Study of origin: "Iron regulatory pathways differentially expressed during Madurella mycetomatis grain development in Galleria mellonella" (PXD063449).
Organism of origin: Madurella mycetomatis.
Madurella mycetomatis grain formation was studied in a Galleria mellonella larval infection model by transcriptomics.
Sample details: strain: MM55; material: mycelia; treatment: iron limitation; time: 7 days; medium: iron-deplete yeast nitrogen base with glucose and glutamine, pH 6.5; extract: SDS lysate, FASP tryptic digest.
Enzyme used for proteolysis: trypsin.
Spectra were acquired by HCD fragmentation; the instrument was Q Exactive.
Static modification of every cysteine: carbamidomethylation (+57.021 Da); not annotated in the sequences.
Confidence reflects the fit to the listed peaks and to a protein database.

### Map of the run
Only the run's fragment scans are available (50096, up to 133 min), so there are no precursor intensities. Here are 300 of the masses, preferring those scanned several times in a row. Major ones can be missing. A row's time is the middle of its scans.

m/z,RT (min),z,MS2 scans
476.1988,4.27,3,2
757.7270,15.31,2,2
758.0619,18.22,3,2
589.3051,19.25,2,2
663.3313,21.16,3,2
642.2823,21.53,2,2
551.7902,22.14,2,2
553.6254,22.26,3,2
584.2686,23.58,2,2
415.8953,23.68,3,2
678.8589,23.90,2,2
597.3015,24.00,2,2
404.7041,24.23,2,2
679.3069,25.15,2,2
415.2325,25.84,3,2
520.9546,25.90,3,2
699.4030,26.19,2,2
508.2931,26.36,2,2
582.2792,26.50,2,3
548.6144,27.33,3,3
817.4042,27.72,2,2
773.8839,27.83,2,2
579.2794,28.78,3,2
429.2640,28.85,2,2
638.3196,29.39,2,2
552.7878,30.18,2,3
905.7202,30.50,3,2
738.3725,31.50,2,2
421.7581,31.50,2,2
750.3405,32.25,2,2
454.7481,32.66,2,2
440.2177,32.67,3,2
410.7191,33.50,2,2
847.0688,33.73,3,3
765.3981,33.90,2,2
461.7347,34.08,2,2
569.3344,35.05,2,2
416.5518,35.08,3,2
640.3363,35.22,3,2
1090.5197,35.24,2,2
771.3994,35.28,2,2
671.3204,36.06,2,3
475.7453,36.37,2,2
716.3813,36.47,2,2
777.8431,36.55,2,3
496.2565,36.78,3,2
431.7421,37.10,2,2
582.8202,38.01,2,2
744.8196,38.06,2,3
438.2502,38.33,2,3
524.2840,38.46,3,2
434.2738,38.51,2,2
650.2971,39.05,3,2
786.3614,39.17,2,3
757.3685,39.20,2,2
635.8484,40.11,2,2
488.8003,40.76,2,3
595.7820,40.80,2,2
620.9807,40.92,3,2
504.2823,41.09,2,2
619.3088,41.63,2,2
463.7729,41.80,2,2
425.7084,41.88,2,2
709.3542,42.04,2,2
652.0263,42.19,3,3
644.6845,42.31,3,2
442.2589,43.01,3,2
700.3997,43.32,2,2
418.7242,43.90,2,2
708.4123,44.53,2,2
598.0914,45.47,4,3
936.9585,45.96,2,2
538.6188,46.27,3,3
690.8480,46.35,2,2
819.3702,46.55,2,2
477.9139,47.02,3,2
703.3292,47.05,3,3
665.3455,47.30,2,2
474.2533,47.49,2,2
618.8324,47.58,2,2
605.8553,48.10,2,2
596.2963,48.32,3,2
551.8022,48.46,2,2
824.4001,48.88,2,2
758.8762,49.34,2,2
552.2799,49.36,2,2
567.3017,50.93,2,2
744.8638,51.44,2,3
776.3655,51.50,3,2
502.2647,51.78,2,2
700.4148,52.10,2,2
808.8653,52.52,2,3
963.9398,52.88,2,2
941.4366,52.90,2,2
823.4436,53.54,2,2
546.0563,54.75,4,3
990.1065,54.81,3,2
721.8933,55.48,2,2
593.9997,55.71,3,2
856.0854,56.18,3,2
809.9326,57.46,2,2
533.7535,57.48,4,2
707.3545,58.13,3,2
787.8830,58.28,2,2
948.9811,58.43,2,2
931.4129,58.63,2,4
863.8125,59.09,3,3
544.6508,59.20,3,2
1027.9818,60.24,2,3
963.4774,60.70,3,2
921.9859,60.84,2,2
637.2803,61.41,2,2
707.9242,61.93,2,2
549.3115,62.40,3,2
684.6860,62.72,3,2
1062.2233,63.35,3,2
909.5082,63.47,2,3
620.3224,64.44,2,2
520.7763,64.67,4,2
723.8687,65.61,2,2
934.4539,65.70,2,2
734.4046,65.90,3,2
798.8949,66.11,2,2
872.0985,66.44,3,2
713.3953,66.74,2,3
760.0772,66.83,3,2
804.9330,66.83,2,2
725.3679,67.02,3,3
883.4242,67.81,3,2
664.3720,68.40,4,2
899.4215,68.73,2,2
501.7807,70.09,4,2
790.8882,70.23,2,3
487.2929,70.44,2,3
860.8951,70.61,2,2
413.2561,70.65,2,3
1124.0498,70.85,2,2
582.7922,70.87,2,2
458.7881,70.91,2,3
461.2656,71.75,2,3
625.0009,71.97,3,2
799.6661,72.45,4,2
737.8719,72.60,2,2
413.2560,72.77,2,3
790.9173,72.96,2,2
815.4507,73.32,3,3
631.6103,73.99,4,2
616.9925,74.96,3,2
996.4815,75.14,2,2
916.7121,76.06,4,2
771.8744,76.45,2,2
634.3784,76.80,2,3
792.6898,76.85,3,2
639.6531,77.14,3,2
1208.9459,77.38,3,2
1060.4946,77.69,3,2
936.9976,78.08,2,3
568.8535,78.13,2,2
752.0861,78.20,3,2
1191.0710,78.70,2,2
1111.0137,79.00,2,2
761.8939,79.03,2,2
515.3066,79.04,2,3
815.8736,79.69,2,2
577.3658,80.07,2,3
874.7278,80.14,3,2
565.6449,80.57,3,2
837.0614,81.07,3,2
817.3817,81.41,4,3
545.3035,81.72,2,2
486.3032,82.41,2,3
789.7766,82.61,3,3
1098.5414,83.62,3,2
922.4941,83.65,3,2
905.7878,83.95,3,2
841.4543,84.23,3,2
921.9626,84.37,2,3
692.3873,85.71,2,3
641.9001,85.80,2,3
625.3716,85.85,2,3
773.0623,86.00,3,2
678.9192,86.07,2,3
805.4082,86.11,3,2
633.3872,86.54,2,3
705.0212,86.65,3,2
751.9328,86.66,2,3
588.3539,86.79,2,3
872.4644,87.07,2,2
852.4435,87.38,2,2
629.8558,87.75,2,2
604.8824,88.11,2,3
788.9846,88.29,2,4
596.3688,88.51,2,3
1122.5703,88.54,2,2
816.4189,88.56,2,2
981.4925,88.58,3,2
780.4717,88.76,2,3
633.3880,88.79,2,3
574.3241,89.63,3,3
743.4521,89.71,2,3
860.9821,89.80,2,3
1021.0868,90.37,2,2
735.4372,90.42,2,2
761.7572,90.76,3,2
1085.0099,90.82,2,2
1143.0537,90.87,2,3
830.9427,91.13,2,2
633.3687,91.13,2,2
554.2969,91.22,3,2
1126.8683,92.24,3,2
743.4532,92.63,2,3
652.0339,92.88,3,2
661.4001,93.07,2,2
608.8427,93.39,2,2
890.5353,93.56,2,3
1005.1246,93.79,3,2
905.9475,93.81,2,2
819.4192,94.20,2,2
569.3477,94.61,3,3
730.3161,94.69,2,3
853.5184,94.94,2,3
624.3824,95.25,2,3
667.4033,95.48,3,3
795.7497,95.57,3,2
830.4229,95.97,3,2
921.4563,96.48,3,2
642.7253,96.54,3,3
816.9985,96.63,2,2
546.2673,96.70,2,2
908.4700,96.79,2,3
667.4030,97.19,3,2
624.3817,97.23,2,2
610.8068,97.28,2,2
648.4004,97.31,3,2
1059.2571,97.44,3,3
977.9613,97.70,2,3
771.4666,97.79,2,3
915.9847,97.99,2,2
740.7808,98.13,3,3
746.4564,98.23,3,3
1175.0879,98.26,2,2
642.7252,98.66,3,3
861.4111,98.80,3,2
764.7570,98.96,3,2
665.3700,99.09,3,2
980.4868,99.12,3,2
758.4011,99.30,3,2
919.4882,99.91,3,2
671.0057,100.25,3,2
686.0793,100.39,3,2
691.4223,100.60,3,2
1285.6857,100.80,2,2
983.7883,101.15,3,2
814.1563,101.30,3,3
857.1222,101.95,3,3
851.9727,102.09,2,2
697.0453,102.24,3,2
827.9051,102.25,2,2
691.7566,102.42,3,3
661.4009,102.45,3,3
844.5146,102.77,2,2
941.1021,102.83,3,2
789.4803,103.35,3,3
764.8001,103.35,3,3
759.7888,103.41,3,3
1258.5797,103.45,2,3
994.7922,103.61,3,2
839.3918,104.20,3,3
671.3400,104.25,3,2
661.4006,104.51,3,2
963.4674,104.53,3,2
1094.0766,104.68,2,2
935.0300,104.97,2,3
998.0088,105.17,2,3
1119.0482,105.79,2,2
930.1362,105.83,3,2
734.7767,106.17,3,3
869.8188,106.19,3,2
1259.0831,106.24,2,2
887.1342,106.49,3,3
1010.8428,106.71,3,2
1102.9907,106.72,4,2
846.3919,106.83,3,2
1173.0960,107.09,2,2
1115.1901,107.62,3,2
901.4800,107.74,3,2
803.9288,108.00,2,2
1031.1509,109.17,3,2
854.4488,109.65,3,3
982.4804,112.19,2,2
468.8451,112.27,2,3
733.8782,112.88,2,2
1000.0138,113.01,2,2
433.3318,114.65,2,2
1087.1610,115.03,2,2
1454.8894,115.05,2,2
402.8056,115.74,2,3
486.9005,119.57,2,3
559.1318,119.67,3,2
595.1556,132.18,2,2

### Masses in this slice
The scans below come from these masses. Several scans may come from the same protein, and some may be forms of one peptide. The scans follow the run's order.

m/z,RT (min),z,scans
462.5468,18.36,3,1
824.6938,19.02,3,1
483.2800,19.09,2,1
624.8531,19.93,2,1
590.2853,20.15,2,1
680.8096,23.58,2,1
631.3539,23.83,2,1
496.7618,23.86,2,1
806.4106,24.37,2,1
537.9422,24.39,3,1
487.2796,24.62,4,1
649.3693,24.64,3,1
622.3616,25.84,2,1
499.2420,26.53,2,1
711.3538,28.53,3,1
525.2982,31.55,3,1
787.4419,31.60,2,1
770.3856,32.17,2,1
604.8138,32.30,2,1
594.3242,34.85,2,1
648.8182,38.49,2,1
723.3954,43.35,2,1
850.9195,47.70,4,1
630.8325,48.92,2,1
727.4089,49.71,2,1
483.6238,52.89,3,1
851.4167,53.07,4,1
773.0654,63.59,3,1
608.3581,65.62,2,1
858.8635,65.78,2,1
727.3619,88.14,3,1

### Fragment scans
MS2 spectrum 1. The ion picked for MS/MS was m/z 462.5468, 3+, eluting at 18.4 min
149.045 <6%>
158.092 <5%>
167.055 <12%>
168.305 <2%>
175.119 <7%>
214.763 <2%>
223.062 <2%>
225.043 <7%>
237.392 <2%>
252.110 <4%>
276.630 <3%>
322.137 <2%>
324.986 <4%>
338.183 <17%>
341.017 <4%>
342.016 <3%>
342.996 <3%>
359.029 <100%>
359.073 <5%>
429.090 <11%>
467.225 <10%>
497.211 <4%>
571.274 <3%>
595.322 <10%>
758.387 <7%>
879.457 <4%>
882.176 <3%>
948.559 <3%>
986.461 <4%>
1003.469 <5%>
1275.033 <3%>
Peak assignments:
175.119  y(1) +R
338.183  y(2) +Y
467.225  y(3) +E
595.322  y(4) +K
758.387  y(5) +Y
1003.469  y(7) +NM
497.211  b(5)
158.092  y(1)-NH3
Best hit: SGTHNMYKEYR
How sure: high
Close rivals: none in contention
Protein: 60S ribosomal protein L20 (MMYC01_200663, A0A175WJ80)

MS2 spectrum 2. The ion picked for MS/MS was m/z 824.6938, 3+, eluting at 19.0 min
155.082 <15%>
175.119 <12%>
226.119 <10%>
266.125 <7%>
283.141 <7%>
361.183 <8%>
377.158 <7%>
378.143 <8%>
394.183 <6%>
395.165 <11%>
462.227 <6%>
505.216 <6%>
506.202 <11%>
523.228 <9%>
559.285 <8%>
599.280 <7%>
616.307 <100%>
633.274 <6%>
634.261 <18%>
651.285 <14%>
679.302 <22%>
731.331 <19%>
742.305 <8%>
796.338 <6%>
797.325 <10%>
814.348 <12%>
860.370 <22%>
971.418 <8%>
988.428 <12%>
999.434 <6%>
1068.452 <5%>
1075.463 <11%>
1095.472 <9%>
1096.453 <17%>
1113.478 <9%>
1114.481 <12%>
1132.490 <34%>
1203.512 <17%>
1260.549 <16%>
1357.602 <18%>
Peak assignments:
175.119  y(1) +R
361.183  y(3) +GE
462.227  y(4) +T
559.285  y(5) +P
616.307  y(6) +G
731.331  y(7) +D
860.370  y(8) +E
988.428  y(9) +Q
1075.463  y(10) +S
1132.490  y(11) +G
1203.512  y(12) +A
1260.549  y(13) +G
1357.602  y(14) +P
679.302  y(14)++
395.165  b(3) +QEH
523.228  b(4) +Q
651.285  b(5) +Q
814.348  b(6) +Y
999.434  b(8) +QG
1113.478  b(9) +N
599.280  y(6)-NH3
971.418  y(9)-NH3
1114.481  y(11)-H2O
377.158  b(3)-H2O
378.143  b(3)-NH3
505.216  b(4)-H2O
506.202  b(4)-NH3
633.274  b(5)-H2O
634.261  b(5)-NH3
796.338  b(6)-H2O
797.325  b(6)-NH3
1095.472  b(9)-H2O
1096.453  b(9)-NH3
155.082  int. PG
226.119  int. PGA
266.125  int. HQ
283.141  int. PGAG
394.183  int. HQQ
Best hit: QEHQQYQGNPGAGSQEDGPTGER at M+2
How sure: high
Close rivals: none in contention
Protein: Autolysin (MMYC01_205890, A0A175W488)

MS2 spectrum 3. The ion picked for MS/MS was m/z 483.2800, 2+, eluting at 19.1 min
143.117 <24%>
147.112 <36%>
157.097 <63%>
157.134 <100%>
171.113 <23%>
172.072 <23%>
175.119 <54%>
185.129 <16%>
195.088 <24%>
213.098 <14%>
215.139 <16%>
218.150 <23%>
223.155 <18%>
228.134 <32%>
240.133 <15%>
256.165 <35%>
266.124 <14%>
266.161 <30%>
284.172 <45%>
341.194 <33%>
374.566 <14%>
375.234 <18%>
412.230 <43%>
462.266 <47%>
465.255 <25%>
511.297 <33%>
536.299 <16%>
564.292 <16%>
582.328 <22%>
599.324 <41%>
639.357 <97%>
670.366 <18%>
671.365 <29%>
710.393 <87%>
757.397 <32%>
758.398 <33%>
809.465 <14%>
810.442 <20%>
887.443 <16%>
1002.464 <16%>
Peak assignments:
147.112  y(1) +K
284.172  y(2) +H
341.194  y(3) +G
412.230  y(4) +A
511.297  y(5) +V
639.357  y(7) +GA
710.393  y(8) +A
809.465  y(9) +V
157.097  b(2) +GV
256.165  b(3) +V
266.161  y(2)-H2O
228.134  int. VAG
266.124  int. AGH
Best hit: GVVAGAVAGHK
How sure: high
Close rivals: none in contention
Protein: Autolysin (MMYC01_205890, A0A175W488)

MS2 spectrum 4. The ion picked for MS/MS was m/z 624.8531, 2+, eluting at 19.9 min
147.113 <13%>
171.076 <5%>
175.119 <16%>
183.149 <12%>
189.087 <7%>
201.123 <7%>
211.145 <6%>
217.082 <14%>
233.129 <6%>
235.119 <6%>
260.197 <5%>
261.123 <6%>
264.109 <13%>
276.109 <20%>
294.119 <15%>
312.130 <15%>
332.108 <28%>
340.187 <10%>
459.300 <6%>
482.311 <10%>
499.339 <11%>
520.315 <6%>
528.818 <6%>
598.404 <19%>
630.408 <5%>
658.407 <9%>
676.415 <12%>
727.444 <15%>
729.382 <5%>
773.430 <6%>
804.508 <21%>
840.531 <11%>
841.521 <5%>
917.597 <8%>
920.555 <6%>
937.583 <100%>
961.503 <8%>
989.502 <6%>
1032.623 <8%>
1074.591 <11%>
Peak assignments:
147.113  y(1) +K
260.197  y(2) +I
520.315  y(4) +PY
676.415  y(5) +R
804.508  y(6) +K
917.597  y(7) +I
459.300  y(7)++
1032.623  y(8) +D
217.082  b(2) +TD
332.108  b(3) +D
729.382  b(6) +IKR
989.502  b(8) +PY
189.087  a(2)
Best hit: TDDIKRPYIK
How sure: high
Close rivals: none in contention
Protein: 60S ribosomal protein L20 (MMYC01_200663, A0A175WJ80)

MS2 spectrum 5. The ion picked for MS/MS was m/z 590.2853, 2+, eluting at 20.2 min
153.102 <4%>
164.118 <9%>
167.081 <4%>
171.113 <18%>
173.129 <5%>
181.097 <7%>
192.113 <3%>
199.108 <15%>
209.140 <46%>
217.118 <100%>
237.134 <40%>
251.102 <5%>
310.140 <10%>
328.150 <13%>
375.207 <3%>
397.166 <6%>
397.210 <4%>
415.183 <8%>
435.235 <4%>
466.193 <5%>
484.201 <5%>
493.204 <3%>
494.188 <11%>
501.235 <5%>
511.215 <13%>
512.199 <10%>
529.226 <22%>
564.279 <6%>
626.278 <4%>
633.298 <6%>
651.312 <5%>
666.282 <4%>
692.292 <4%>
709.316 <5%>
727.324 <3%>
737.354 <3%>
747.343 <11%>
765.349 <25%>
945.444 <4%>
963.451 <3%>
Peak assignments:
217.118  y(2) +PT
237.134  b(2) +HV
435.235  b(4) +PT
564.279  b(5) +E
651.312  b(6) +S
765.349  b(7) +N
963.451  b(9) +PT
199.108  y(2)-H2O
397.210  y(4)-H2O
727.324  y(7)-H2O
633.298  b(6)-H2O
747.343  b(7)-H2O
945.444  b(9)-H2O
209.140  a(2)
737.354  a(7)
310.140  int. PTE-H2O
328.150  int. PTE
415.183  int. PTES
529.226  int. PTESN
626.278  int. PTESNP
Best hit: HVPTESNPTPT
How sure: high
Close rivals: none in contention
Protein: 60S ribosomal protein L20 (MMYC01_200663, A0A175WJ80)

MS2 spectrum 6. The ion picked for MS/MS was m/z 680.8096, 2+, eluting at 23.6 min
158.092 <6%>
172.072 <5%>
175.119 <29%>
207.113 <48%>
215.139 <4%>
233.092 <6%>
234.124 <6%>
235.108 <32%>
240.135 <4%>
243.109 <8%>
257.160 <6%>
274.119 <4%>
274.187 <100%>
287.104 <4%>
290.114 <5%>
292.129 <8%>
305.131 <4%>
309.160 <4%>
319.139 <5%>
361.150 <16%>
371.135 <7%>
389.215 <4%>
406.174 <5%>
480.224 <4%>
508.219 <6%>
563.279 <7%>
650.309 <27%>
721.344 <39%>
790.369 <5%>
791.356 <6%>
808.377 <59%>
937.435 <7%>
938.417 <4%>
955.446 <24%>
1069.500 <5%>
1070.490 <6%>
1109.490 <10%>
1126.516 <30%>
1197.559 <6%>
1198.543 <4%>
Peak assignments:
175.119  y(1) +R
274.187  y(2) +V
389.215  y(3) +D
563.279  y(5) +SS
650.309  y(6) +S
721.344  y(7) +A
808.377  y(8) +S
955.446  y(9) +F
1069.500  y(10) +N
1126.516  y(11) +G
1197.559  y(12) +A
235.108  b(2) +YA
292.129  b(3) +G
406.174  b(4) +N
158.092  y(1)-NH3
257.160  y(2)-NH3
790.369  y(8)-H2O
791.356  y(8)-NH3
937.435  y(9)-H2O
938.417  y(9)-NH3
1109.490  y(11)-NH3
274.119  b(3)-H2O
207.113  a(2)
172.072  int. GN
243.109  int. AGN
319.139  int. GNF
Best hit: YAGNFSASSSDVR
How sure: high
Close rivals: none in contention
Protein: Autolysin (MMYC01_205890, A0A175W488)

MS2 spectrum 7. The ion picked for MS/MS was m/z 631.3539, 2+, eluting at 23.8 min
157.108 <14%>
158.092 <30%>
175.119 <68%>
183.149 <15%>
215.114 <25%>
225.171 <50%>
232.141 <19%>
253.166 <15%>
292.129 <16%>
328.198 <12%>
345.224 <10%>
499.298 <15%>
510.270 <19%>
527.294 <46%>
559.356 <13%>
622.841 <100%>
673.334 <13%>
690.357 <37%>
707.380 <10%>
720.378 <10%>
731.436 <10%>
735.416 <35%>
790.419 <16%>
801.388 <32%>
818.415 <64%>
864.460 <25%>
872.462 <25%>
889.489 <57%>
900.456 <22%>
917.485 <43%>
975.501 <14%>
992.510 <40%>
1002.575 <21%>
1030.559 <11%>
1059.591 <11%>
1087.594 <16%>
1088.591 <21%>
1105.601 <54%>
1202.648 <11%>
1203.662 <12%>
Peak assignments:
175.119  y(1) +R
232.141  y(2) +G
345.224  y(3) +I
735.416  y(6) +YQV
864.460  y(7) +E
992.510  y(8) +Q
1105.601  y(9) +L
527.294  b(4)
690.357  b(5) +Y
818.415  b(6) +Q
917.485  b(7) +V
1030.559  b(8) +I
1087.594  b(9) +G
157.108  y(1)-H2O
158.092  y(1)-NH3
215.114  y(2)-NH3
328.198  y(3)-NH3
253.166  b(2)-NH3
510.270  b(4)-NH3
673.334  b(5)-NH3
801.388  b(6)-NH3
900.456  b(7)-NH3
499.298  a(4)
790.419  a(6)
889.489  a(7)
1002.575  a(8)
1059.591  a(9)
622.841  precursor-NH3++
292.129  int. YQ
1088.591  b(9) isotope
Best hit: RLQEYQVIGR
How sure: high
Close rivals: none in contention
Protein: 60S ribosomal protein L20 (MMYC01_200663, A0A175WJ80)

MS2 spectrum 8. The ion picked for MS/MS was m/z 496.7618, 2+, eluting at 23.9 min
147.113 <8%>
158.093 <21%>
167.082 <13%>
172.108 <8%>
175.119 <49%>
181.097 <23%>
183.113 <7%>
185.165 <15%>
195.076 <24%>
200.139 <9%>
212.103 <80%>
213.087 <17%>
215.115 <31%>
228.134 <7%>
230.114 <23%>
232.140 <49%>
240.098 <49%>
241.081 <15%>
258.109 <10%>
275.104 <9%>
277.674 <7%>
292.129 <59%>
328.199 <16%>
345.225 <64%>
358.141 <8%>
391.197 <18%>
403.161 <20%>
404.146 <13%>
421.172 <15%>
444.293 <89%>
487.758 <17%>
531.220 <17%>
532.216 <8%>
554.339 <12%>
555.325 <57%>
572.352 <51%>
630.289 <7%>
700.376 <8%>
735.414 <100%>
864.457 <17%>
Against scan 7, this peptide measures about 269.18 Da lighter. Shared peaks include that scan's y(1), y(2), y(3), y(6) and y(7). Moved by the same mass: scan 7's b(4) to 258.109 (b(2) here), b(5) to 421.172 (b(3) here).
Peak assignments:
175.119  y(1) +R
232.140  y(2) +G
345.225  y(3) +I
444.293  y(4) +V
572.352  y(5) +Q
735.414  y(6) +Y
864.457  y(7) +E
258.109  b(2) +QE
421.172  b(3) +Y
158.093  y(1)-NH3
215.115  y(2)-NH3
328.199  y(3)-NH3
555.325  y(5)-NH3
240.098  b(2)-H2O
241.081  b(2)-NH3
403.161  b(3)-H2O
404.146  b(3)-NH3
531.220  b(4)-H2O
630.289  b(5)-H2O
230.114  a(2)
487.758  precursor-H2O++
200.139  int. QV-CO
228.134  int. QV
292.129  int. YQ
391.197  int. YQV
Best hit: QEYQVIGR
How sure: high
Close rivals: none in contention
Protein: 60S ribosomal protein L20 (MMYC01_200663, A0A175WJ80)

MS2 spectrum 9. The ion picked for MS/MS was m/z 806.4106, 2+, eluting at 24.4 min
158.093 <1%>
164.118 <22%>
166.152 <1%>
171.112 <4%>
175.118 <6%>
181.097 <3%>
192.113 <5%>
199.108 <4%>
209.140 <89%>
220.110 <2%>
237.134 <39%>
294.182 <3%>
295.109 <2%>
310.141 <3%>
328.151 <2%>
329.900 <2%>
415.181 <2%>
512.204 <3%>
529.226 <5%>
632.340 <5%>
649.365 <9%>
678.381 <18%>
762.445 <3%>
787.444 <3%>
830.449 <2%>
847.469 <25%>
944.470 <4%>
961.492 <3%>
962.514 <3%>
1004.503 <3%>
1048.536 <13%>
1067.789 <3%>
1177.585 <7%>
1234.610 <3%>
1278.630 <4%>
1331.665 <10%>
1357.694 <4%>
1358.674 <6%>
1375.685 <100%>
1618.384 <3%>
Peak assignments:
175.118  y(1) +R
649.365  y(5)
847.469  y(7) +PT
1048.536  y(9) +SN
1177.585  y(10) +E
1278.630  y(11) +T
1375.685  y(12) +P
237.134  b(2) +HV
158.093  y(1)-NH3
632.340  y(5)-NH3
830.449  y(7)-NH3
944.470  y(8)-NH3
209.140  a(2)
171.112  int. PT-CO
181.097  int. PT-H2O
199.108  int. PT
310.141  int. PTE-H2O
328.151  int. PTE
415.181  int. PTES
529.226  int. PTESN
Best hit: HVPTESNPTPTLYR
How sure: high
Close rivals: none in contention
Protein: 60S ribosomal protein L20 (MMYC01_200663, A0A175WJ80)

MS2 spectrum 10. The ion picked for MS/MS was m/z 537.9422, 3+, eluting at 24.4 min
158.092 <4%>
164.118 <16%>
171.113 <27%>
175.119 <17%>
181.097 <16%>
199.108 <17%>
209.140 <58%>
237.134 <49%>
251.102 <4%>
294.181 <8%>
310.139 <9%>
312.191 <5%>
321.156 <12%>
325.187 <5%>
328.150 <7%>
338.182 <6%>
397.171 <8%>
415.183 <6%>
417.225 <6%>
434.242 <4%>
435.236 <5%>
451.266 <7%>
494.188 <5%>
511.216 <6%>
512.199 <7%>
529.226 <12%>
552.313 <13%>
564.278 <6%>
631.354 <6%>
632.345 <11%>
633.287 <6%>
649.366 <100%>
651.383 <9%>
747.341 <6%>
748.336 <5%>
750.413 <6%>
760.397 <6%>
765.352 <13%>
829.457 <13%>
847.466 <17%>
The same neutral mass as scan 9, in a different charge state and at about the same time. The peaks in common include that scan's b(2), y(1), y(5) and y(7).
Peak assignments:
175.119  y(1) +R
338.182  y(2) +Y
451.266  y(3) +L
552.313  y(4) +T
649.366  y(5) +P
325.187  y(5)++
750.413  y(6) +T
847.466  y(7) +P
237.134  b(2) +HV
435.236  b(4) +PT
564.278  b(5) +E
765.352  b(7) +SN
158.092  y(1)-NH3
321.156  y(2)-NH3
434.242  y(3)-NH3
631.354  y(5)-H2O
632.345  y(5)-NH3
829.457  y(7)-H2O
417.225  b(4)-H2O
747.341  b(7)-H2O
209.140  a(2)
171.113  int. PT-CO
181.097  int. PT-H2O
199.108  int. PT
294.181  int. PTL-H2O
310.139  int. PTE-H2O
312.191  int. PTL
328.150  int. PTE
415.183  int. PTES
529.226  int. PTESN
Best hit: HVPTESNPTPTLYR
How sure: high
Close rivals: none in contention
Protein: 60S ribosomal protein L20 (MMYC01_200663, A0A175WJ80)

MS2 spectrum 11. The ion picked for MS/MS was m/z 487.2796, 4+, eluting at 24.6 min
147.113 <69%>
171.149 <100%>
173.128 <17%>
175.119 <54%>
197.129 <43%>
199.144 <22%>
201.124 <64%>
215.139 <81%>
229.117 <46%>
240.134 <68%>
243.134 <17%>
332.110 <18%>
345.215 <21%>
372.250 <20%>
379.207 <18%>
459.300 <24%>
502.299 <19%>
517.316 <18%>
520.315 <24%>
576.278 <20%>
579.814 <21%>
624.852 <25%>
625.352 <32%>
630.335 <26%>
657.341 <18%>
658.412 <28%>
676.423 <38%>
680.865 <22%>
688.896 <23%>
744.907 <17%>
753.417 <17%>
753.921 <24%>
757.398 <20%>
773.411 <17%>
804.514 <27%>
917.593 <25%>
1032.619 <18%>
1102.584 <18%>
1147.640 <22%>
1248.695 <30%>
Against scan 4, this peptide measures about 697.40 Da heavier. Shared peaks include scan 4's y(1), y(4), y(6), y(7), y(7)++ and y(8).
Peak assignments:
147.113  y(1) +K
520.315  y(4) +PYI
804.514  y(6) +KR
917.593  y(7) +I
459.300  y(7)++
1032.619  y(8) +D
1147.640  y(9) +D
1248.695  y(10) +T
624.852  y(10)++
688.896  y(11)++ +K
753.417  y(12)++ +E
199.144  b(2) +VV
502.299  y(4)-H2O
744.907  y(12)-NH3++
753.921  b(13)-NH3++
171.149  a(2)
201.124  int. VE-CO
215.139  int. EL-CO
229.117  int. VE
243.134  int. EL
332.110  int. TDD
625.352  y(10)++ isotope
Best hit: VVELEKTDDIKRPYIK
How sure: high
Close rivals: none in contention
Protein: 60S ribosomal protein L20 (MMYC01_200663, A0A175WJ80)

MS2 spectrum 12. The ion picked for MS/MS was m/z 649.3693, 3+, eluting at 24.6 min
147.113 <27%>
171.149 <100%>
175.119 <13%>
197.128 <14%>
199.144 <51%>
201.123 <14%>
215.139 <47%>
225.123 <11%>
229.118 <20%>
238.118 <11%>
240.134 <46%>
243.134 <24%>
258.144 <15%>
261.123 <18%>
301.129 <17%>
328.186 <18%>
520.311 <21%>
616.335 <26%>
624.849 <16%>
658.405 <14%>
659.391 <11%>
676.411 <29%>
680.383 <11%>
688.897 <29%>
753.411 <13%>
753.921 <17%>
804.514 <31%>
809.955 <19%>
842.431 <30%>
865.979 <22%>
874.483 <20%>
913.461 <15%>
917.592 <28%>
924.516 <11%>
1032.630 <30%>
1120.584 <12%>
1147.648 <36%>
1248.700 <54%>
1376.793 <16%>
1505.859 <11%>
The same neutral mass as scan 11, at another charge and at about the same time. Shared peaks include that scan's y(6), y(7), y(8), y(9), y(10), y(10)++, y(11)++ and y(12)++.
Peak assignments:
147.113  y(1) +K
520.311  y(4) +PYI
676.411  y(5) +R
804.514  y(6) +K
917.592  y(7) +I
1032.630  y(8) +D
1147.648  y(9) +D
1248.700  y(10) +T
624.849  y(10)++
1376.793  y(11) +K
688.897  y(11)++
1505.859  y(12) +E
753.411  y(12)++
809.955  y(13)++ +L
874.483  y(14)++ +E
199.144  b(2) +VV
328.186  b(3) +E
659.391  y(5)-NH3
616.335  y(10)-NH3++
680.383  y(11)-NH3++
865.979  y(14)-NH3++
753.921  b(13)-NH3++
171.149  a(2)
201.123  int. VE-CO
215.139  int. EL-CO
225.123  int. EL-H2O
229.118  int. VE
240.134  int. EK-H2O
243.134  int. EL
258.144  int. EK
261.123  int. PY
Best hit: VVELEKTDDIKRPYIK
How sure: high
Close rivals: none in contention
Protein: 60S ribosomal protein L20 (MMYC01_200663, A0A175WJ80)

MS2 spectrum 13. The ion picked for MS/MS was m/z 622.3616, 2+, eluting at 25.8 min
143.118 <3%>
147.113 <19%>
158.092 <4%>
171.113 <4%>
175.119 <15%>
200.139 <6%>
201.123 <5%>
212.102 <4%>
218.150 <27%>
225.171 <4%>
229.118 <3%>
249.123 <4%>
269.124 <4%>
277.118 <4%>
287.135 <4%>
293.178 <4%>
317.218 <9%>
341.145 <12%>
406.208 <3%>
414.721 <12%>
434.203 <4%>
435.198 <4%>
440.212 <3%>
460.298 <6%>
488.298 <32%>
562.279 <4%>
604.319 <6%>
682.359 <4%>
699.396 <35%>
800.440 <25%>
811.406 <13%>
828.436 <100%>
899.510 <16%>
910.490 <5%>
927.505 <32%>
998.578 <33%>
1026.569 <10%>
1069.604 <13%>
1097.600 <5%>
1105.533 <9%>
Peak assignments:
147.113  y(1) +K
218.150  y(2) +A
317.218  y(3) +V
488.298  b(4)
293.178  b(5)++ +P
699.396  b(6) +N
828.436  b(7) +E
414.721  b(7)++
927.505  b(8) +V
1026.569  b(9) +V
1097.600  b(10) +A
200.139  y(2)-H2O
201.123  y(2)-NH3
1069.604  y(10)-H2O
811.406  b(7)-NH3
406.208  b(7)-NH3++
800.440  a(7)
899.510  a(8)
998.578  a(9)
143.118  int. VA-CO
171.113  int. VA
212.102  int. PN
229.118  int. EV
341.145  int. PNE
440.212  int. PNEV
Best hit: RIFAPNEVVAK
How sure: high
Close rivals: none in contention
Protein: 60S ribosomal protein L20 (MMYC01_200663, A0A175WJ80)

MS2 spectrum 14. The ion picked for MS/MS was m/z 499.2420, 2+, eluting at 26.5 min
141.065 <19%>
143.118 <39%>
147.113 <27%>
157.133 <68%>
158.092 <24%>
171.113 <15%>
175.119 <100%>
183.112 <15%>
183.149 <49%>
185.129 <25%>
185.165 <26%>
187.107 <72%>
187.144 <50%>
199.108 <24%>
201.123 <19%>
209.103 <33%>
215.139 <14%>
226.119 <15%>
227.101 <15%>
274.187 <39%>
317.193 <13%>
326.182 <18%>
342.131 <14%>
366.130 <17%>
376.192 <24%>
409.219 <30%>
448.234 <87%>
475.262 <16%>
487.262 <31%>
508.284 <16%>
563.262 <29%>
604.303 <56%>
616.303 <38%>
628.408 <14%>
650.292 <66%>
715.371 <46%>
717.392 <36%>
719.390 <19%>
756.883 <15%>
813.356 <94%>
Peak assignments:
175.119  y(1) +R
317.193  y(3) +AA
448.234  y(4) +M
563.262  y(5) +D
650.292  y(6) +S
813.356  y(7) +Y
185.129  b(2) +AL
158.092  y(1)-NH3
157.133  a(2)
366.130  int. YSD
Best hit: ALYSDMAAR
How sure: high
Close rivals: none in contention
Protein: 60S ribosomal protein L20 (MMYC01_200663, A0A175WJ80)

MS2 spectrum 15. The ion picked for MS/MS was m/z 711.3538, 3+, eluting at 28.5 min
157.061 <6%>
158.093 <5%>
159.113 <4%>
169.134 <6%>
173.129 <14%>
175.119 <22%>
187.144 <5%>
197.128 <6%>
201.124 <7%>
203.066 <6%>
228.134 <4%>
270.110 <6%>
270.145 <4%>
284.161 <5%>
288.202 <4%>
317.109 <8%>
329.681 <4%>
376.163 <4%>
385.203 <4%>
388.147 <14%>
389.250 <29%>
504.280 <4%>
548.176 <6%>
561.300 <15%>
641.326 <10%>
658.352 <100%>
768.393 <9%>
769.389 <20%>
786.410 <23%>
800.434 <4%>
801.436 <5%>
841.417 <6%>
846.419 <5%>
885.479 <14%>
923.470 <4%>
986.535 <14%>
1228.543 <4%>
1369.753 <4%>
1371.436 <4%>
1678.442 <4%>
Peak assignments:
175.119  y(1) +R
288.202  y(2) +L
389.250  y(3) +T
504.280  y(4) +D
561.300  y(5) +G
658.352  y(6) +P
329.681  y(6)++
786.410  y(7) +Q
885.479  y(8) +V
986.535  y(9) +T
203.066  b(2) +SD
317.109  b(3) +N
388.147  b(4) +A
548.176  b(5) +C
158.093  y(1)-NH3
641.326  y(6)-NH3
768.393  y(7)-H2O
769.389  y(7)-NH3
169.134  int. PV-CO
173.129  int. VT-CO
197.128  int. PV
201.124  int. VT
228.134  int. VQ
270.110  int. PGD
284.161  int. PVS
376.163  int. CSK
Best hit: SDNACSKPVSVTVQPGDTLR at M+1
How sure: high
Close rivals: none in contention
Protein: Autolysin (MMYC01_205890, A0A175W488)

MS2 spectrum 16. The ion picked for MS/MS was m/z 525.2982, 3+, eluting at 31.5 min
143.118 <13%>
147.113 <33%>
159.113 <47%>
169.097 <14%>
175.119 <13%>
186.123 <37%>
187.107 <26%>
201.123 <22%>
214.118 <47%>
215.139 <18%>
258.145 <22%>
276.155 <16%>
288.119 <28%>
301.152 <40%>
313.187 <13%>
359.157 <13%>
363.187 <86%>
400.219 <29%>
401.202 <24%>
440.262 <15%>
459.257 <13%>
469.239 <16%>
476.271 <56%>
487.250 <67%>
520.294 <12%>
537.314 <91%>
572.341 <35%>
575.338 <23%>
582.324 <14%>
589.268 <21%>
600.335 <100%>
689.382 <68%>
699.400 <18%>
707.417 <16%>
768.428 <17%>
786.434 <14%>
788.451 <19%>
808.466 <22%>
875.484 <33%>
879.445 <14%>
Peak assignments:
147.113  y(1) +K
276.155  y(2) +E
363.187  y(3) +S
476.271  y(4) +I
575.338  y(5) +V
689.382  y(6) +N
788.451  y(7) +V
875.484  y(8) +S
487.250  b(5)
600.335  b(6) +I
699.400  b(7) +V
786.434  b(8) +S
258.145  y(2)-H2O
469.239  b(5)-H2O
582.324  b(6)-H2O
768.428  b(8)-H2O
459.257  a(5)
572.341  a(6)
159.113  int. VS-CO
169.097  int. VS-H2O
186.123  int. VN-CO
187.107  int. VS
201.123  int. IS
214.118  int. VN
288.119  int. TGE
301.152  int. SVN
313.187  int. VNV
359.157  int. ATGE
400.219  int. VSVN
401.202  int. TGEI
Best hit: KATGEIVSVNVISEK
How sure: high
Close rivals: none in contention
Protein: 60S ribosomal protein L20 (MMYC01_200663, A0A175WJ80)

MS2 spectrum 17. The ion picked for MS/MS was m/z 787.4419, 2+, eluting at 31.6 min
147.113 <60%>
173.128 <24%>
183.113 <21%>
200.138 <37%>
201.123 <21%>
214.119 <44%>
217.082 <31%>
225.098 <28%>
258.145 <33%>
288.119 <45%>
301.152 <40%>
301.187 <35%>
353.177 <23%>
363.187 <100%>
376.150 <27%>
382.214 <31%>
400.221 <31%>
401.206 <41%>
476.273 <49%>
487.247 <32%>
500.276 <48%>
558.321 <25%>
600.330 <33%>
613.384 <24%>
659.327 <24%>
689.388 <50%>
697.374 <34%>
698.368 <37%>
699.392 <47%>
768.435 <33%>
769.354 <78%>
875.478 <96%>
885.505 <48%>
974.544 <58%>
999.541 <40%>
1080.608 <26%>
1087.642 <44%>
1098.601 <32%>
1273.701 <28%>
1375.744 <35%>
Same neutral mass as scan 16, in a different charge state and at about the same time. Recurring here: that scan's b(5), b(6), b(7), y(1), y(3), y(4), y(6) and y(8).
Peak assignments:
147.113  y(1) +K
363.187  y(3) +SE
476.273  y(4) +I
689.388  y(6) +NV
875.478  y(8) +SV
974.544  y(9) +V
1087.642  y(10) +I
1273.701  y(12) +GE
200.138  b(2) +KA
301.187  b(3) +T
487.247  b(5) +GE
600.330  b(6) +I
699.392  b(7) +V
885.505  b(9) +SV
999.541  b(10) +N
500.276  b(10)++
1098.601  b(11) +V
258.145  y(2)-H2O
558.321  y(5)-NH3
183.113  b(2)-NH3
768.435  b(8)-H2O
1080.608  b(11)-H2O
173.128  int. IS-CO
201.123  int. IS
214.119  int. VN
217.082  int. SE
288.119  int. TGE
301.152  int. SVN
400.221  int. VSVN
Best hit: KATGEIVSVNVISEK
How sure: high
Close rivals: none in contention
Protein: 60S ribosomal protein L20 (MMYC01_200663, A0A175WJ80)

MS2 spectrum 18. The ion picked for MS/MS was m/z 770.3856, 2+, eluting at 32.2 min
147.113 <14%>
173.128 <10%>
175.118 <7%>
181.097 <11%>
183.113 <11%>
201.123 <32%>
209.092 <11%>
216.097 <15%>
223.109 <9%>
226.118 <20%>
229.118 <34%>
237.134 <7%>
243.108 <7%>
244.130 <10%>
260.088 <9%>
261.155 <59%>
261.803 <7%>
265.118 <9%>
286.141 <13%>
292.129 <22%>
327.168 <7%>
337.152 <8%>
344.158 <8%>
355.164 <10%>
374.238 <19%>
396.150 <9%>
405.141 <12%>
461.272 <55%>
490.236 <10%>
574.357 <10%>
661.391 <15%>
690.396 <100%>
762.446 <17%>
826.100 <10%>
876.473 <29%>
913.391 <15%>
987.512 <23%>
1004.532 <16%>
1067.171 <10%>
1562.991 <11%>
Peak assignments:
147.113  y(1) +K
261.155  y(2) +N
374.238  y(3) +L
461.272  y(4) +S
574.357  y(5) +I
661.391  y(6) +S
762.446  y(7) +T
876.473  y(8) +N
1004.532  y(9) +Q
229.118  b(2) +LD
286.141  b(3) +G
244.130  y(2)-NH3
987.512  y(9)-NH3
355.164  b(4)-H2O
201.123  a(2)
216.097  int. NT
243.108  int. QN
260.088  int. DGS
292.129  int. YQ
344.158  int. QNT
Best hit: LDGSYQNTSISLNK
How sure: high
Close rivals: none in contention
Protein: Autolysin (MMYC01_205890, A0A175W488)

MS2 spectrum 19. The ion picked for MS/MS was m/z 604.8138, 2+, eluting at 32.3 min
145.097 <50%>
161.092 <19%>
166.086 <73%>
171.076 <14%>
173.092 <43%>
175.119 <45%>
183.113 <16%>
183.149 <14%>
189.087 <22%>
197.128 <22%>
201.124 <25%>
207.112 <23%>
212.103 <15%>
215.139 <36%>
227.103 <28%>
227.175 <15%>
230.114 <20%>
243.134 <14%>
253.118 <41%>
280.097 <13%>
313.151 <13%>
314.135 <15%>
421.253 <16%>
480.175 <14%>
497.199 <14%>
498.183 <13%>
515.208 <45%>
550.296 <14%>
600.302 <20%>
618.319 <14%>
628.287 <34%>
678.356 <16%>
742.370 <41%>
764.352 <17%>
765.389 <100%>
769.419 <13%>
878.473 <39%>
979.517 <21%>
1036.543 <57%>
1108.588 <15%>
Peak assignments:
175.119  y(1) +R
421.253  y(3) +FV
550.296  y(4) +E
678.356  y(5) +Q
765.389  y(6) +S
878.473  y(7) +L
979.517  y(8) +T
1036.543  y(9) +G
173.092  b(2) +TA
230.114  b(3) +G
212.103  b(3)-H2O
313.151  b(4)-H2O
145.097  a(2)
183.113  int. LS-H2O
197.128  int. TL-H2O
201.124  int. LS
215.139  int. TL
Best hit: TAGTLSQEFVR
How sure: fairly high
Close rivals: none in contention
Protein: RNA helicase (MMYC01_207842, A0A175W0C0)

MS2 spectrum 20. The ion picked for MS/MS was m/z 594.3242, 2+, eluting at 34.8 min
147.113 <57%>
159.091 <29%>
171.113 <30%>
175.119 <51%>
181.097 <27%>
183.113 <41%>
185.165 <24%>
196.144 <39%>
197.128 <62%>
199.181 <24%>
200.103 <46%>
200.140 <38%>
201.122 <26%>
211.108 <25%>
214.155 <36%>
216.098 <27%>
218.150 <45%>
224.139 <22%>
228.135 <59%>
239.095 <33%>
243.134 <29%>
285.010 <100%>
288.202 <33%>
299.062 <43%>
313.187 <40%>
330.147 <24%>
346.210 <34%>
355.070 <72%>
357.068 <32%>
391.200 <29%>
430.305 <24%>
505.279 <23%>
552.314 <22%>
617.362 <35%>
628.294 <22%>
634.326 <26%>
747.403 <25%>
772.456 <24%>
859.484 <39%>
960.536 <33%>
Peak assignments:
147.113  y(1) +K
505.279  y(4) +MQV
634.326  y(5) +E
747.403  y(6) +I
313.187  b(3) +QLA
224.139  b(2)-H2O
214.155  a(2)
Best hit: QLAQIEMQVK
How sure: medium
Close rivals: none in contention
Protein: RNA helicase (MMYC01_207842, A0A175W0C0), if the peptide is right

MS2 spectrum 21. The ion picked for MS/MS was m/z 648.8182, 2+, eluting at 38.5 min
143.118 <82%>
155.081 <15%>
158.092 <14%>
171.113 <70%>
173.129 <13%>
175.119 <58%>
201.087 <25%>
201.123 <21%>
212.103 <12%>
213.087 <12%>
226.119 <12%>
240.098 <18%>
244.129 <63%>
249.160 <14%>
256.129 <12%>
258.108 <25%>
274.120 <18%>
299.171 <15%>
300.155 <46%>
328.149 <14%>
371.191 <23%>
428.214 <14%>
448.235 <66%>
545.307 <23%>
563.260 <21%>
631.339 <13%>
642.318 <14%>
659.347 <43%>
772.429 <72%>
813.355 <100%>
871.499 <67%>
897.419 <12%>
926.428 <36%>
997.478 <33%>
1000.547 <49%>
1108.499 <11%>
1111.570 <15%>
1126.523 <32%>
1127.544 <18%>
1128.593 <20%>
Against scan 14, this peptide measures about 299.15 Da heavier. The peaks in common include scan 14's y(1), y(4), y(5) and y(7).
Peak assignments:
175.119  y(1) +R
448.235  y(4) +MAA
563.260  y(5) +D
813.355  y(7) +YS
997.478  y(9) +AL
1126.523  y(10) +E
171.113  b(2) +AV
300.155  b(3) +E
371.191  b(4) +A
158.092  y(1)-NH3
1108.499  y(10)-H2O
143.118  a(2)
201.087  int. EA
274.120  int. MAA
Best hit: AVEALYSDMAAR
How sure: high
Close rivals: none in contention
Protein: 60S ribosomal protein L20 (MMYC01_200663, A0A175WJ80)

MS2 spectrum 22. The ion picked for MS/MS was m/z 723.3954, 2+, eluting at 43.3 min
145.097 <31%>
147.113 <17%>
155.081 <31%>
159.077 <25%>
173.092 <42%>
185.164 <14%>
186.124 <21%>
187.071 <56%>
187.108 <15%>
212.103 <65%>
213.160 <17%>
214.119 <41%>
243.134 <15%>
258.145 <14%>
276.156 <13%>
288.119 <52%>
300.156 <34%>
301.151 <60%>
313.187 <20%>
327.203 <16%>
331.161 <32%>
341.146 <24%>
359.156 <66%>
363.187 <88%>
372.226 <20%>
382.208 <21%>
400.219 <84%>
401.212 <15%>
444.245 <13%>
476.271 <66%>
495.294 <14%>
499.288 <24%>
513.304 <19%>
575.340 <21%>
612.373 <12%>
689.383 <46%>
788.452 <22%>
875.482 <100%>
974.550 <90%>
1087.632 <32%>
Relative to scan 17, this peptide measures about 128.09 Da lighter. Recurring here: that scan's y(1), y(3), y(4), y(6), y(8), y(9) and y(10). Moved by the same mass: that scan's b(3) to 173.092 (b(2) here), b(5) to 359.156 (b(4) here).
Peak assignments:
147.113  y(1) +K
276.156  y(2) +E
363.187  y(3) +S
476.271  y(4) +I
575.340  y(5) +V
689.383  y(6) +N
788.452  y(7) +V
875.482  y(8) +S
974.550  y(9) +V
1087.632  y(10) +I
173.092  b(2) +AT
359.156  b(4) +GE
258.145  y(2)-H2O
155.081  b(2)-H2O
212.103  b(3)-H2O
341.146  b(4)-H2O
145.097  a(2)
331.161  a(4)
159.077  int. TG
185.164  int. IV-CO
186.124  int. VN-CO
187.071  int. GE
187.108  int. VS
213.160  int. IV
214.119  int. VN
243.134  int. EI
288.119  int. TGE
300.156  int. GEI
301.151  int. SVN
313.187  int. VNV
327.203  int. NVI
400.219  int. VSVN
Best hit: ATGEIVSVNVISEK
How sure: high
Close rivals: none in contention
Protein: 60S ribosomal protein L20 (MMYC01_200663, A0A175WJ80)

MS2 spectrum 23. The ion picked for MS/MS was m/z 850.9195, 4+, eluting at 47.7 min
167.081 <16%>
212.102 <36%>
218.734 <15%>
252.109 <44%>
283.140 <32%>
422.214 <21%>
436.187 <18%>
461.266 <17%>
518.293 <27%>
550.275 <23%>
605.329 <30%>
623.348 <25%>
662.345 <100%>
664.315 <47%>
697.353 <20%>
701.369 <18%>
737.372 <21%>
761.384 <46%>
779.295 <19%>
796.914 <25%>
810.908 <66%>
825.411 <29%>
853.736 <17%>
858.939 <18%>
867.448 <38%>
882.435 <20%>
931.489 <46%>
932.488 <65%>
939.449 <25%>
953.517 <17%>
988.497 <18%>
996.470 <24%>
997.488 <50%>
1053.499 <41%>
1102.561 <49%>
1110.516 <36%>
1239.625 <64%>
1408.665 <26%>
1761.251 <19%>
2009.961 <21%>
Peak assignments:
461.266  y(5)
518.293  y(6) +G
605.329  y(7) +S
662.345  y(8) +G
825.411  y(9) +Y
882.435  y(10) +G
939.449  y(11) +G
996.470  y(12) +G
1053.499  y(13) +G
1110.516  y(14) +G
1408.665  y(17) +PNS
252.109  b(2) +HN
422.214  b(4) +GI
550.275  b(5) +Q
664.315  b(6) +N
1102.561  b(10)
1239.625  b(11) +H
697.353  b(13)++ +PG
810.908  b(15)++ +QV
867.448  b(16)++ +L
931.489  b(17)++ +Q
858.939  b(16)-NH3++
988.497  b(18)-NH3++
212.102  int. NP
283.140  int. PGQ
623.348  int. PGQVLQ
Best hit: HNGIQNPDLIHPGQVLQMPNSGGGGGYGSGGGSLK
How sure: high
Close rivals: none in contention
Protein: Autolysin (MMYC01_205890, A0A175W488)

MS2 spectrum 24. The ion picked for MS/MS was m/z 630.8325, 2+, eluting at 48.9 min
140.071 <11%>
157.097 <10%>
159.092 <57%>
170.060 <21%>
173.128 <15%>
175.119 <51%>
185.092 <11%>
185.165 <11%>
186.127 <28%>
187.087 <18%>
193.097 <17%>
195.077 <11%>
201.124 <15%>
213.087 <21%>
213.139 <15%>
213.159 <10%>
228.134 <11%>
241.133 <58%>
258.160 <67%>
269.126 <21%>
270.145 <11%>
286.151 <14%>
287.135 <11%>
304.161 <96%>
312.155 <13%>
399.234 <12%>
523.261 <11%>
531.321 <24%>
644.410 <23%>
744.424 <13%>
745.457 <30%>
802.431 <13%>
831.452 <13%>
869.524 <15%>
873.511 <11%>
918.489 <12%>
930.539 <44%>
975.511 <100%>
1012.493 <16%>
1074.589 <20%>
Peak assignments:
175.119  y(1) +R
304.161  y(2) +E
744.424  y(6)
831.452  y(7) +S
918.489  y(8) +S
975.511  y(9) +G
286.151  y(2)-H2O
287.135  y(2)-NH3
258.160  a(2)
157.097  int. VG
173.128  int. SI-CO
185.165  int. IV-CO
201.124  int. SI
213.159  int. IV
159.092  imm W
Best hit: WVGSSIVLDER
How sure: high
Close rivals: none in contention
Protein: Autolysin (MMYC01_205890, A0A175W488)

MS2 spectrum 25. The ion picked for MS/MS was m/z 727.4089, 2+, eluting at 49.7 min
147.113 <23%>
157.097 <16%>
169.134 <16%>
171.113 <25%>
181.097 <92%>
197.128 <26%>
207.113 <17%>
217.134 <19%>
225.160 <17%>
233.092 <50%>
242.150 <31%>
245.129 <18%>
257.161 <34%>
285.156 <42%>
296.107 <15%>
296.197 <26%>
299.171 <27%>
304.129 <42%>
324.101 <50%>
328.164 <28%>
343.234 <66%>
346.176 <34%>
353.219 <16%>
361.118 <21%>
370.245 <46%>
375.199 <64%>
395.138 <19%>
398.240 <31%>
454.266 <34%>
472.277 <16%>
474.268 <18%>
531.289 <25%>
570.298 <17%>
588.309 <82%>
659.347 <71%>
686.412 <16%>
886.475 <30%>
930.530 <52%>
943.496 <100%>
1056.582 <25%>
Peak assignments:
147.113  y(1) +K
375.199  y(4) +GGN
474.268  y(5) +V
531.289  y(6) +G
588.309  y(7) +G
659.347  y(8) +A
886.475  y(11) +GGI
943.496  y(12) +G
1056.582  y(13) +I
157.097  b(2) +GV
398.240  b(5) +LGA
370.245  a(5)
242.150  int. LGA
285.156  int. IGGG
299.171  int. GAIG
328.164  int. VGGN
Best hit: GVLGAIGGGIAGGVGGNK
How sure: high
Close rivals: none in contention
Protein: Autolysin (MMYC01_205890, A0A175W488)
Likely interfering peptide: YCAEPFTIEPVK, 2+, precursor 727.35. Ions: b(2) 324.101, y(3) 343.234, b(3) 395.138, y(4) 472.277, y(6) 686.412, y(8) 930.530

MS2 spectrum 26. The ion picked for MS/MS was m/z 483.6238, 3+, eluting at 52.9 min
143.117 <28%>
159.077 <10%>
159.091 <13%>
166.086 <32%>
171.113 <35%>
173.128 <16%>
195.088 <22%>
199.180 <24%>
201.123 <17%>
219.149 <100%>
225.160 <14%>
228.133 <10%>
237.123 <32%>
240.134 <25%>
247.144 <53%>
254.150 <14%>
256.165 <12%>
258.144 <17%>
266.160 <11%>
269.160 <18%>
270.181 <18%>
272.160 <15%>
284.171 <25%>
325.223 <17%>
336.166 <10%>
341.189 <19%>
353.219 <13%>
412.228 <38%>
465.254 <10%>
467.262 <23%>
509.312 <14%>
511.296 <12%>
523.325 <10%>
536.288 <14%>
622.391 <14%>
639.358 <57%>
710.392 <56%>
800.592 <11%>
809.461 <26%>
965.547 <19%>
Compared with scan 3, this peptide measures about 483.30 Da heavier. The peaks in common include scan 3's y(2), y(3), y(4), y(5), y(7), y(8) and y(9).
Peak assignments:
284.171  y(2) +HK
341.189  y(3) +G
412.228  y(4) +A
511.296  y(5) +V
639.358  y(7) +GA
710.392  y(8) +A
809.461  y(9) +V
965.547  y(11) +GV
171.113  b(2) +LG
272.160  b(3) +T
266.160  y(2)-H2O
254.150  b(3)-H2O
353.219  b(4)-H2O
523.325  b(6)-H2O
622.391  b(7)-H2O
143.117  a(2)
159.077  int. GT
173.128  int. TV-CO
195.088  int. GH
201.123  int. TV
228.133  int. VAG
240.134  int. GTV-H2O
256.165  int. GVV
258.144  int. GTV
270.181  int. VLG
Best hit: LGTVLGVVAGAVAGHK
How sure: high
Close rivals: none in contention
Protein: Autolysin (MMYC01_205890, A0A175W488)

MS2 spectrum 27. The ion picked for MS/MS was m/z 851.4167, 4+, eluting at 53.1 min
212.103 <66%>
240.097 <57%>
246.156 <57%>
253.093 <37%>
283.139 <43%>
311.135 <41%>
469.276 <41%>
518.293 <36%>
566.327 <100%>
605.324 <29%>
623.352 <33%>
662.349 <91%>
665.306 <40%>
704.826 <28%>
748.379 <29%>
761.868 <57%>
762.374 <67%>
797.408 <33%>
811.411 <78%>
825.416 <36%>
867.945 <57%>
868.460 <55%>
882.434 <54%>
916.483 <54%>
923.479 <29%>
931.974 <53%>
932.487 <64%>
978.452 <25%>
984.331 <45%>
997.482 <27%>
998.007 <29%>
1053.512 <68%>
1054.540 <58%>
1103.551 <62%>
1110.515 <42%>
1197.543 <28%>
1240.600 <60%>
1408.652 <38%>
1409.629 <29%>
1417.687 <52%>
Peak assignments:
518.293  y(6)
605.324  y(7) +S
662.349  y(8) +G
825.416  y(9) +Y
882.434  y(10) +G
1053.512  y(13) +GGG
1110.515  y(14) +G
1197.543  y(15) +S
1408.652  y(17) +PN
704.826  y(17)++
253.093  b(2) +HN(+0.98)
212.103  b(4)++ +GI
665.306  b(6) +QN
1103.551  b(10)
1240.600  b(11) +H
761.868  b(14)++ +PGQ
811.411  b(15)++ +V
867.945  b(16)++ +L
931.974  b(17)++ +Q
997.482  b(18)++ +M
978.452  y(12)-H2O
1417.687  y(30)-NH3++
923.479  b(17)-NH3++
283.139  int. PGQ
469.276  int. QVLQ
623.352  int. PGQVLQ
762.374  b(14)++ isotope
Best hit: HN(+0.98)GIQNPDLIHPGQVLQMPNSGGGGGYGSGGGSLK at M+1
How sure: fairly high
Close rivals: none in contention
Protein: Autolysin (MMYC01_205890, A0A175W488)

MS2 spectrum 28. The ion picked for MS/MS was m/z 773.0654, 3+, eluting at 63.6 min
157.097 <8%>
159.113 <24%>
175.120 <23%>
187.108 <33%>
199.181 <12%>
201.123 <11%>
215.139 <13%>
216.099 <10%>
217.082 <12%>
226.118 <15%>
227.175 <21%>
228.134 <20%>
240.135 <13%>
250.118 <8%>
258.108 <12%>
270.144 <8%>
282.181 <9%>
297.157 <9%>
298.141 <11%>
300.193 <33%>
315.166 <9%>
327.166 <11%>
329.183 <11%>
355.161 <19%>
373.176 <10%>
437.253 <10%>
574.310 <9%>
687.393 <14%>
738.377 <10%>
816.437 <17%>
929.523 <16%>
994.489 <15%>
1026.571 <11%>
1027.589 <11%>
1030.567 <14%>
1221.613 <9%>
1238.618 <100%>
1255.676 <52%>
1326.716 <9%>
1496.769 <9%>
Peak assignments:
175.120  y(1) +R
574.310  y(4) +YVH
687.393  y(5) +I
816.437  y(6) +E
929.523  y(7) +L
1030.567  y(8) +T
1255.676  y(10) +PQ
1326.716  y(11) +A
157.097  b(2) +GV
373.176  b(4) +DT
355.161  b(4)-H2O
297.157  int. APQ
298.141  int. EAP
327.166  int. PQT
Best hit: GVDTVINYEAPQTLEIYVHR
How sure: high
Close rivals: none in contention
Protein: RNA helicase (MMYC01_207842, A0A175W0C0)

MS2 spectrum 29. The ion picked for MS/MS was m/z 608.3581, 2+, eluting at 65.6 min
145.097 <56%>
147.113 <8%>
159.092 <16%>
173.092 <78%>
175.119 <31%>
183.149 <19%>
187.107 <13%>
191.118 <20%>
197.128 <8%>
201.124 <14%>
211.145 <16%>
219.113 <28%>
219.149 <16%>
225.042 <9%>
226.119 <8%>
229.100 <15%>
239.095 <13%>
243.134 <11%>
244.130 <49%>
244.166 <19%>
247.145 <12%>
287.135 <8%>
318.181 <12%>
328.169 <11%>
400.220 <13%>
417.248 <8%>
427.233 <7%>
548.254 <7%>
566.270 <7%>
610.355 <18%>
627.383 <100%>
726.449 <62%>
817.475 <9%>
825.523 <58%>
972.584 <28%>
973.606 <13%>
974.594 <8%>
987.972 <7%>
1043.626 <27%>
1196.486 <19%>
Peak assignments:
175.119  y(1) +R
417.248  y(3) +LE
627.383  y(5) +PI
726.449  y(6) +V
825.523  y(7) +V
972.584  y(8) +F
1043.626  y(9) +A
173.092  b(2) +TA
244.130  b(3) +A
287.135  y(2)-NH3
400.220  y(3)-NH3
610.355  y(5)-NH3
226.119  b(3)-H2O
145.097  a(2)
183.149  int. PI-CO
191.118  int. AF-CO
197.128  int. VP
211.145  int. PI
219.113  int. AF
219.149  int. FV-CO
243.134  int. LE
247.145  int. FV
318.181  int. AFV
Best hit: TAAFVVPILER
How sure: high
Close rivals: none in contention
Protein: RNA helicase (MMYC01_207842, A0A175W0C0)

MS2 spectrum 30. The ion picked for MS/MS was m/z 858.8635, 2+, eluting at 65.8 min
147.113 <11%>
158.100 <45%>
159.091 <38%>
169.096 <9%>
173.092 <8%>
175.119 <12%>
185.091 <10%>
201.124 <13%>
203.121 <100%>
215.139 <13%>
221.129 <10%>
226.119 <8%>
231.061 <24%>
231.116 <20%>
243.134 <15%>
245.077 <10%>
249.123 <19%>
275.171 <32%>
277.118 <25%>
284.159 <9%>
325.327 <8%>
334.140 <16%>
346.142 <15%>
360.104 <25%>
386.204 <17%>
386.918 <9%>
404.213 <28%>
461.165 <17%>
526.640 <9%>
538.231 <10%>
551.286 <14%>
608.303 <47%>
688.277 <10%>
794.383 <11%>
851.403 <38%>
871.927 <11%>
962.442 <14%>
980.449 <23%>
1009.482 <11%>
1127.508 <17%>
Peak assignments:
147.113  y(1) +K
275.171  y(3) +GA
404.213  y(4) +E
551.286  y(5) +F
608.303  y(6) +G
794.383  y(7) +W
851.403  y(8) +G
980.449  y(9) +E
1127.508  y(10) +F
231.116  b(2) +MV
346.142  b(3) +D
461.165  b(4) +D
201.124  y(2)-NH3
386.204  y(4)-H2O
962.442  y(9)-H2O
203.121  a(2)
231.061  int. DD
245.077  int. DE
249.123  int. EF-CO
277.118  int. EF
334.140  int. FEG
360.104  int. DDE
159.091  imm W
Best hit: MVDDEFEGWGFEGAK
How sure: high
Close rivals: none in contention
Protein: RNA helicase (MMYC01_207842, A0A175W0C0)

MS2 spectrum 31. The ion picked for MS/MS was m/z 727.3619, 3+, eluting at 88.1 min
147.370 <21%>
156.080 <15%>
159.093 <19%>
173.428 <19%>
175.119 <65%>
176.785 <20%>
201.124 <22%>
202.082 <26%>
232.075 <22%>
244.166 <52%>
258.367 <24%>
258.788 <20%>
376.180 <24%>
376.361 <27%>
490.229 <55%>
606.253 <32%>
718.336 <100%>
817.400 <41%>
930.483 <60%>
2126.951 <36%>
Peak assignments:
175.119  y(1) +R
490.229  y(4) +EAD
718.336  y(6) +LD
817.400  y(7) +V
930.483  y(8) +L
202.082  b(2) +NS
201.124  int. TV
Best hit: NSASFATETVEILVLDEADR
How sure: fairly high
Close rivals: none in contention
Protein: RNA helicase (MMYC01_207842, A0A175W0C0)

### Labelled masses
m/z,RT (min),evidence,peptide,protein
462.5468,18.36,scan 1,SGTHNMYKEYR,60S ribosomal protein L20 (A0A175WJ80)
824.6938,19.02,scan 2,QEHQQYQGNPGAGSQEDGPTGER at M+2,Autolysin (A0A175W488)
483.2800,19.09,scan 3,GVVAGAVAGHK,Autolysin (A0A175W488)
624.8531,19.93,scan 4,TDDIKRPYIK,60S ribosomal protein L20 (A0A175WJ80)
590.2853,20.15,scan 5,HVPTESNPTPT,60S ribosomal protein L20 (A0A175WJ80)
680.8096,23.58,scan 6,YAGNFSASSSDVR,Autolysin (A0A175W488)
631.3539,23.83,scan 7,RLQEYQVIGR,60S ribosomal protein L20 (A0A175WJ80)
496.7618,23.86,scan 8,QEYQVIGR,60S ribosomal protein L20 (A0A175WJ80)
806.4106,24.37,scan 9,HVPTESNPTPTLYR,60S ribosomal protein L20 (A0A175WJ80)
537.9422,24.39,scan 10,HVPTESNPTPTLYR,60S ribosomal protein L20 (A0A175WJ80)
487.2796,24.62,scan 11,VVELEKTDDIKRPYIK,60S ribosomal protein L20 (A0A175WJ80)
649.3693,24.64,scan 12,VVELEKTDDIKRPYIK,60S ribosomal protein L20 (A0A175WJ80)
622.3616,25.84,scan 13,RIFAPNEVVAK,60S ribosomal protein L20 (A0A175WJ80)
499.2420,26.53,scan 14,ALYSDMAAR,60S ribosomal protein L20 (A0A175WJ80)
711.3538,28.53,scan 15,SDNACSKPVSVTVQPGDTLR at M+1,Autolysin (A0A175W488)
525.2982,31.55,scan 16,KATGEIVSVNVISEK,60S ribosomal protein L20 (A0A175WJ80)
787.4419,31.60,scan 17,KATGEIVSVNVISEK,60S ribosomal protein L20 (A0A175WJ80)
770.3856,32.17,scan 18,LDGSYQNTSISLNK,Autolysin (A0A175W488)
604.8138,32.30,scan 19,TAGTLSQEFVR,RNA helicase (A0A175W0C0)
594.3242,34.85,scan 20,QLAQIEMQVK (uncertain),"RNA helicase (A0A175W0C0), if the peptide is right"
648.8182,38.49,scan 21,AVEALYSDMAAR,60S ribosomal protein L20 (A0A175WJ80)
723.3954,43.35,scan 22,ATGEIVSVNVISEK,60S ribosomal protein L20 (A0A175WJ80)
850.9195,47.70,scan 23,HNGIQNPDLIHPGQVLQMPNSGGGGGYGSGGGSLK,Autolysin (A0A175W488)
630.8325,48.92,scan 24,WVGSSIVLDER,Autolysin (A0A175W488)
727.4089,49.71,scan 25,GVLGAIGGGIAGGVGGNK,Autolysin (A0A175W488)
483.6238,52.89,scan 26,LGTVLGVVAGAVAGHK,Autolysin (A0A175W488)
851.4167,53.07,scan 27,HN(+0.98)GIQNPDLIHPGQVLQMPNSGGGGGYGSGGGSLK at M+1,Autolysin (A0A175W488)
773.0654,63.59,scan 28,GVDTVINYEAPQTLEIYVHR,RNA helicase (A0A175W0C0)
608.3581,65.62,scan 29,TAAFVVPILER,RNA helicase (A0A175W0C0)
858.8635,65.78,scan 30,MVDDEFEGWGFEGAK,RNA helicase (A0A175W0C0)
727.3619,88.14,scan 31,NSASFATETVEILVLDEADR,RNA helicase (A0A175W0C0)

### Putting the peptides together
- Scans 1, 4, 5, 7, 8, 9, 10, 11, 12, 13, 14, 16, 17, 21 and 22: 12 peptides of 60S ribosomal protein L20 (MMYC01_200663, A0A175WJ80). These scans cover residues 4-27, 29-39, 54-68, 86-96, 103-114 and 127-142 of its 175 residues.
- Scans 2, 3, 6, 15, 18, 23, 24, 25, 26 and 27: 9 peptides of Autolysin (MMYC01_205890, A0A175W488). These scans cover residues 53-93, 103-118, 204-216, 232-245, 261-280, 296-330 and 355-365 of its 376 residues.
- Scans 19, 28, 29, 30 and 31: 5 peptides of RNA helicase (MMYC01_207842, A0A175W0C0). These scans cover residues 115-129, 329-339, 416-435, 491-501 and 591-610 of its 804 residues. Scan 20 may belong here too.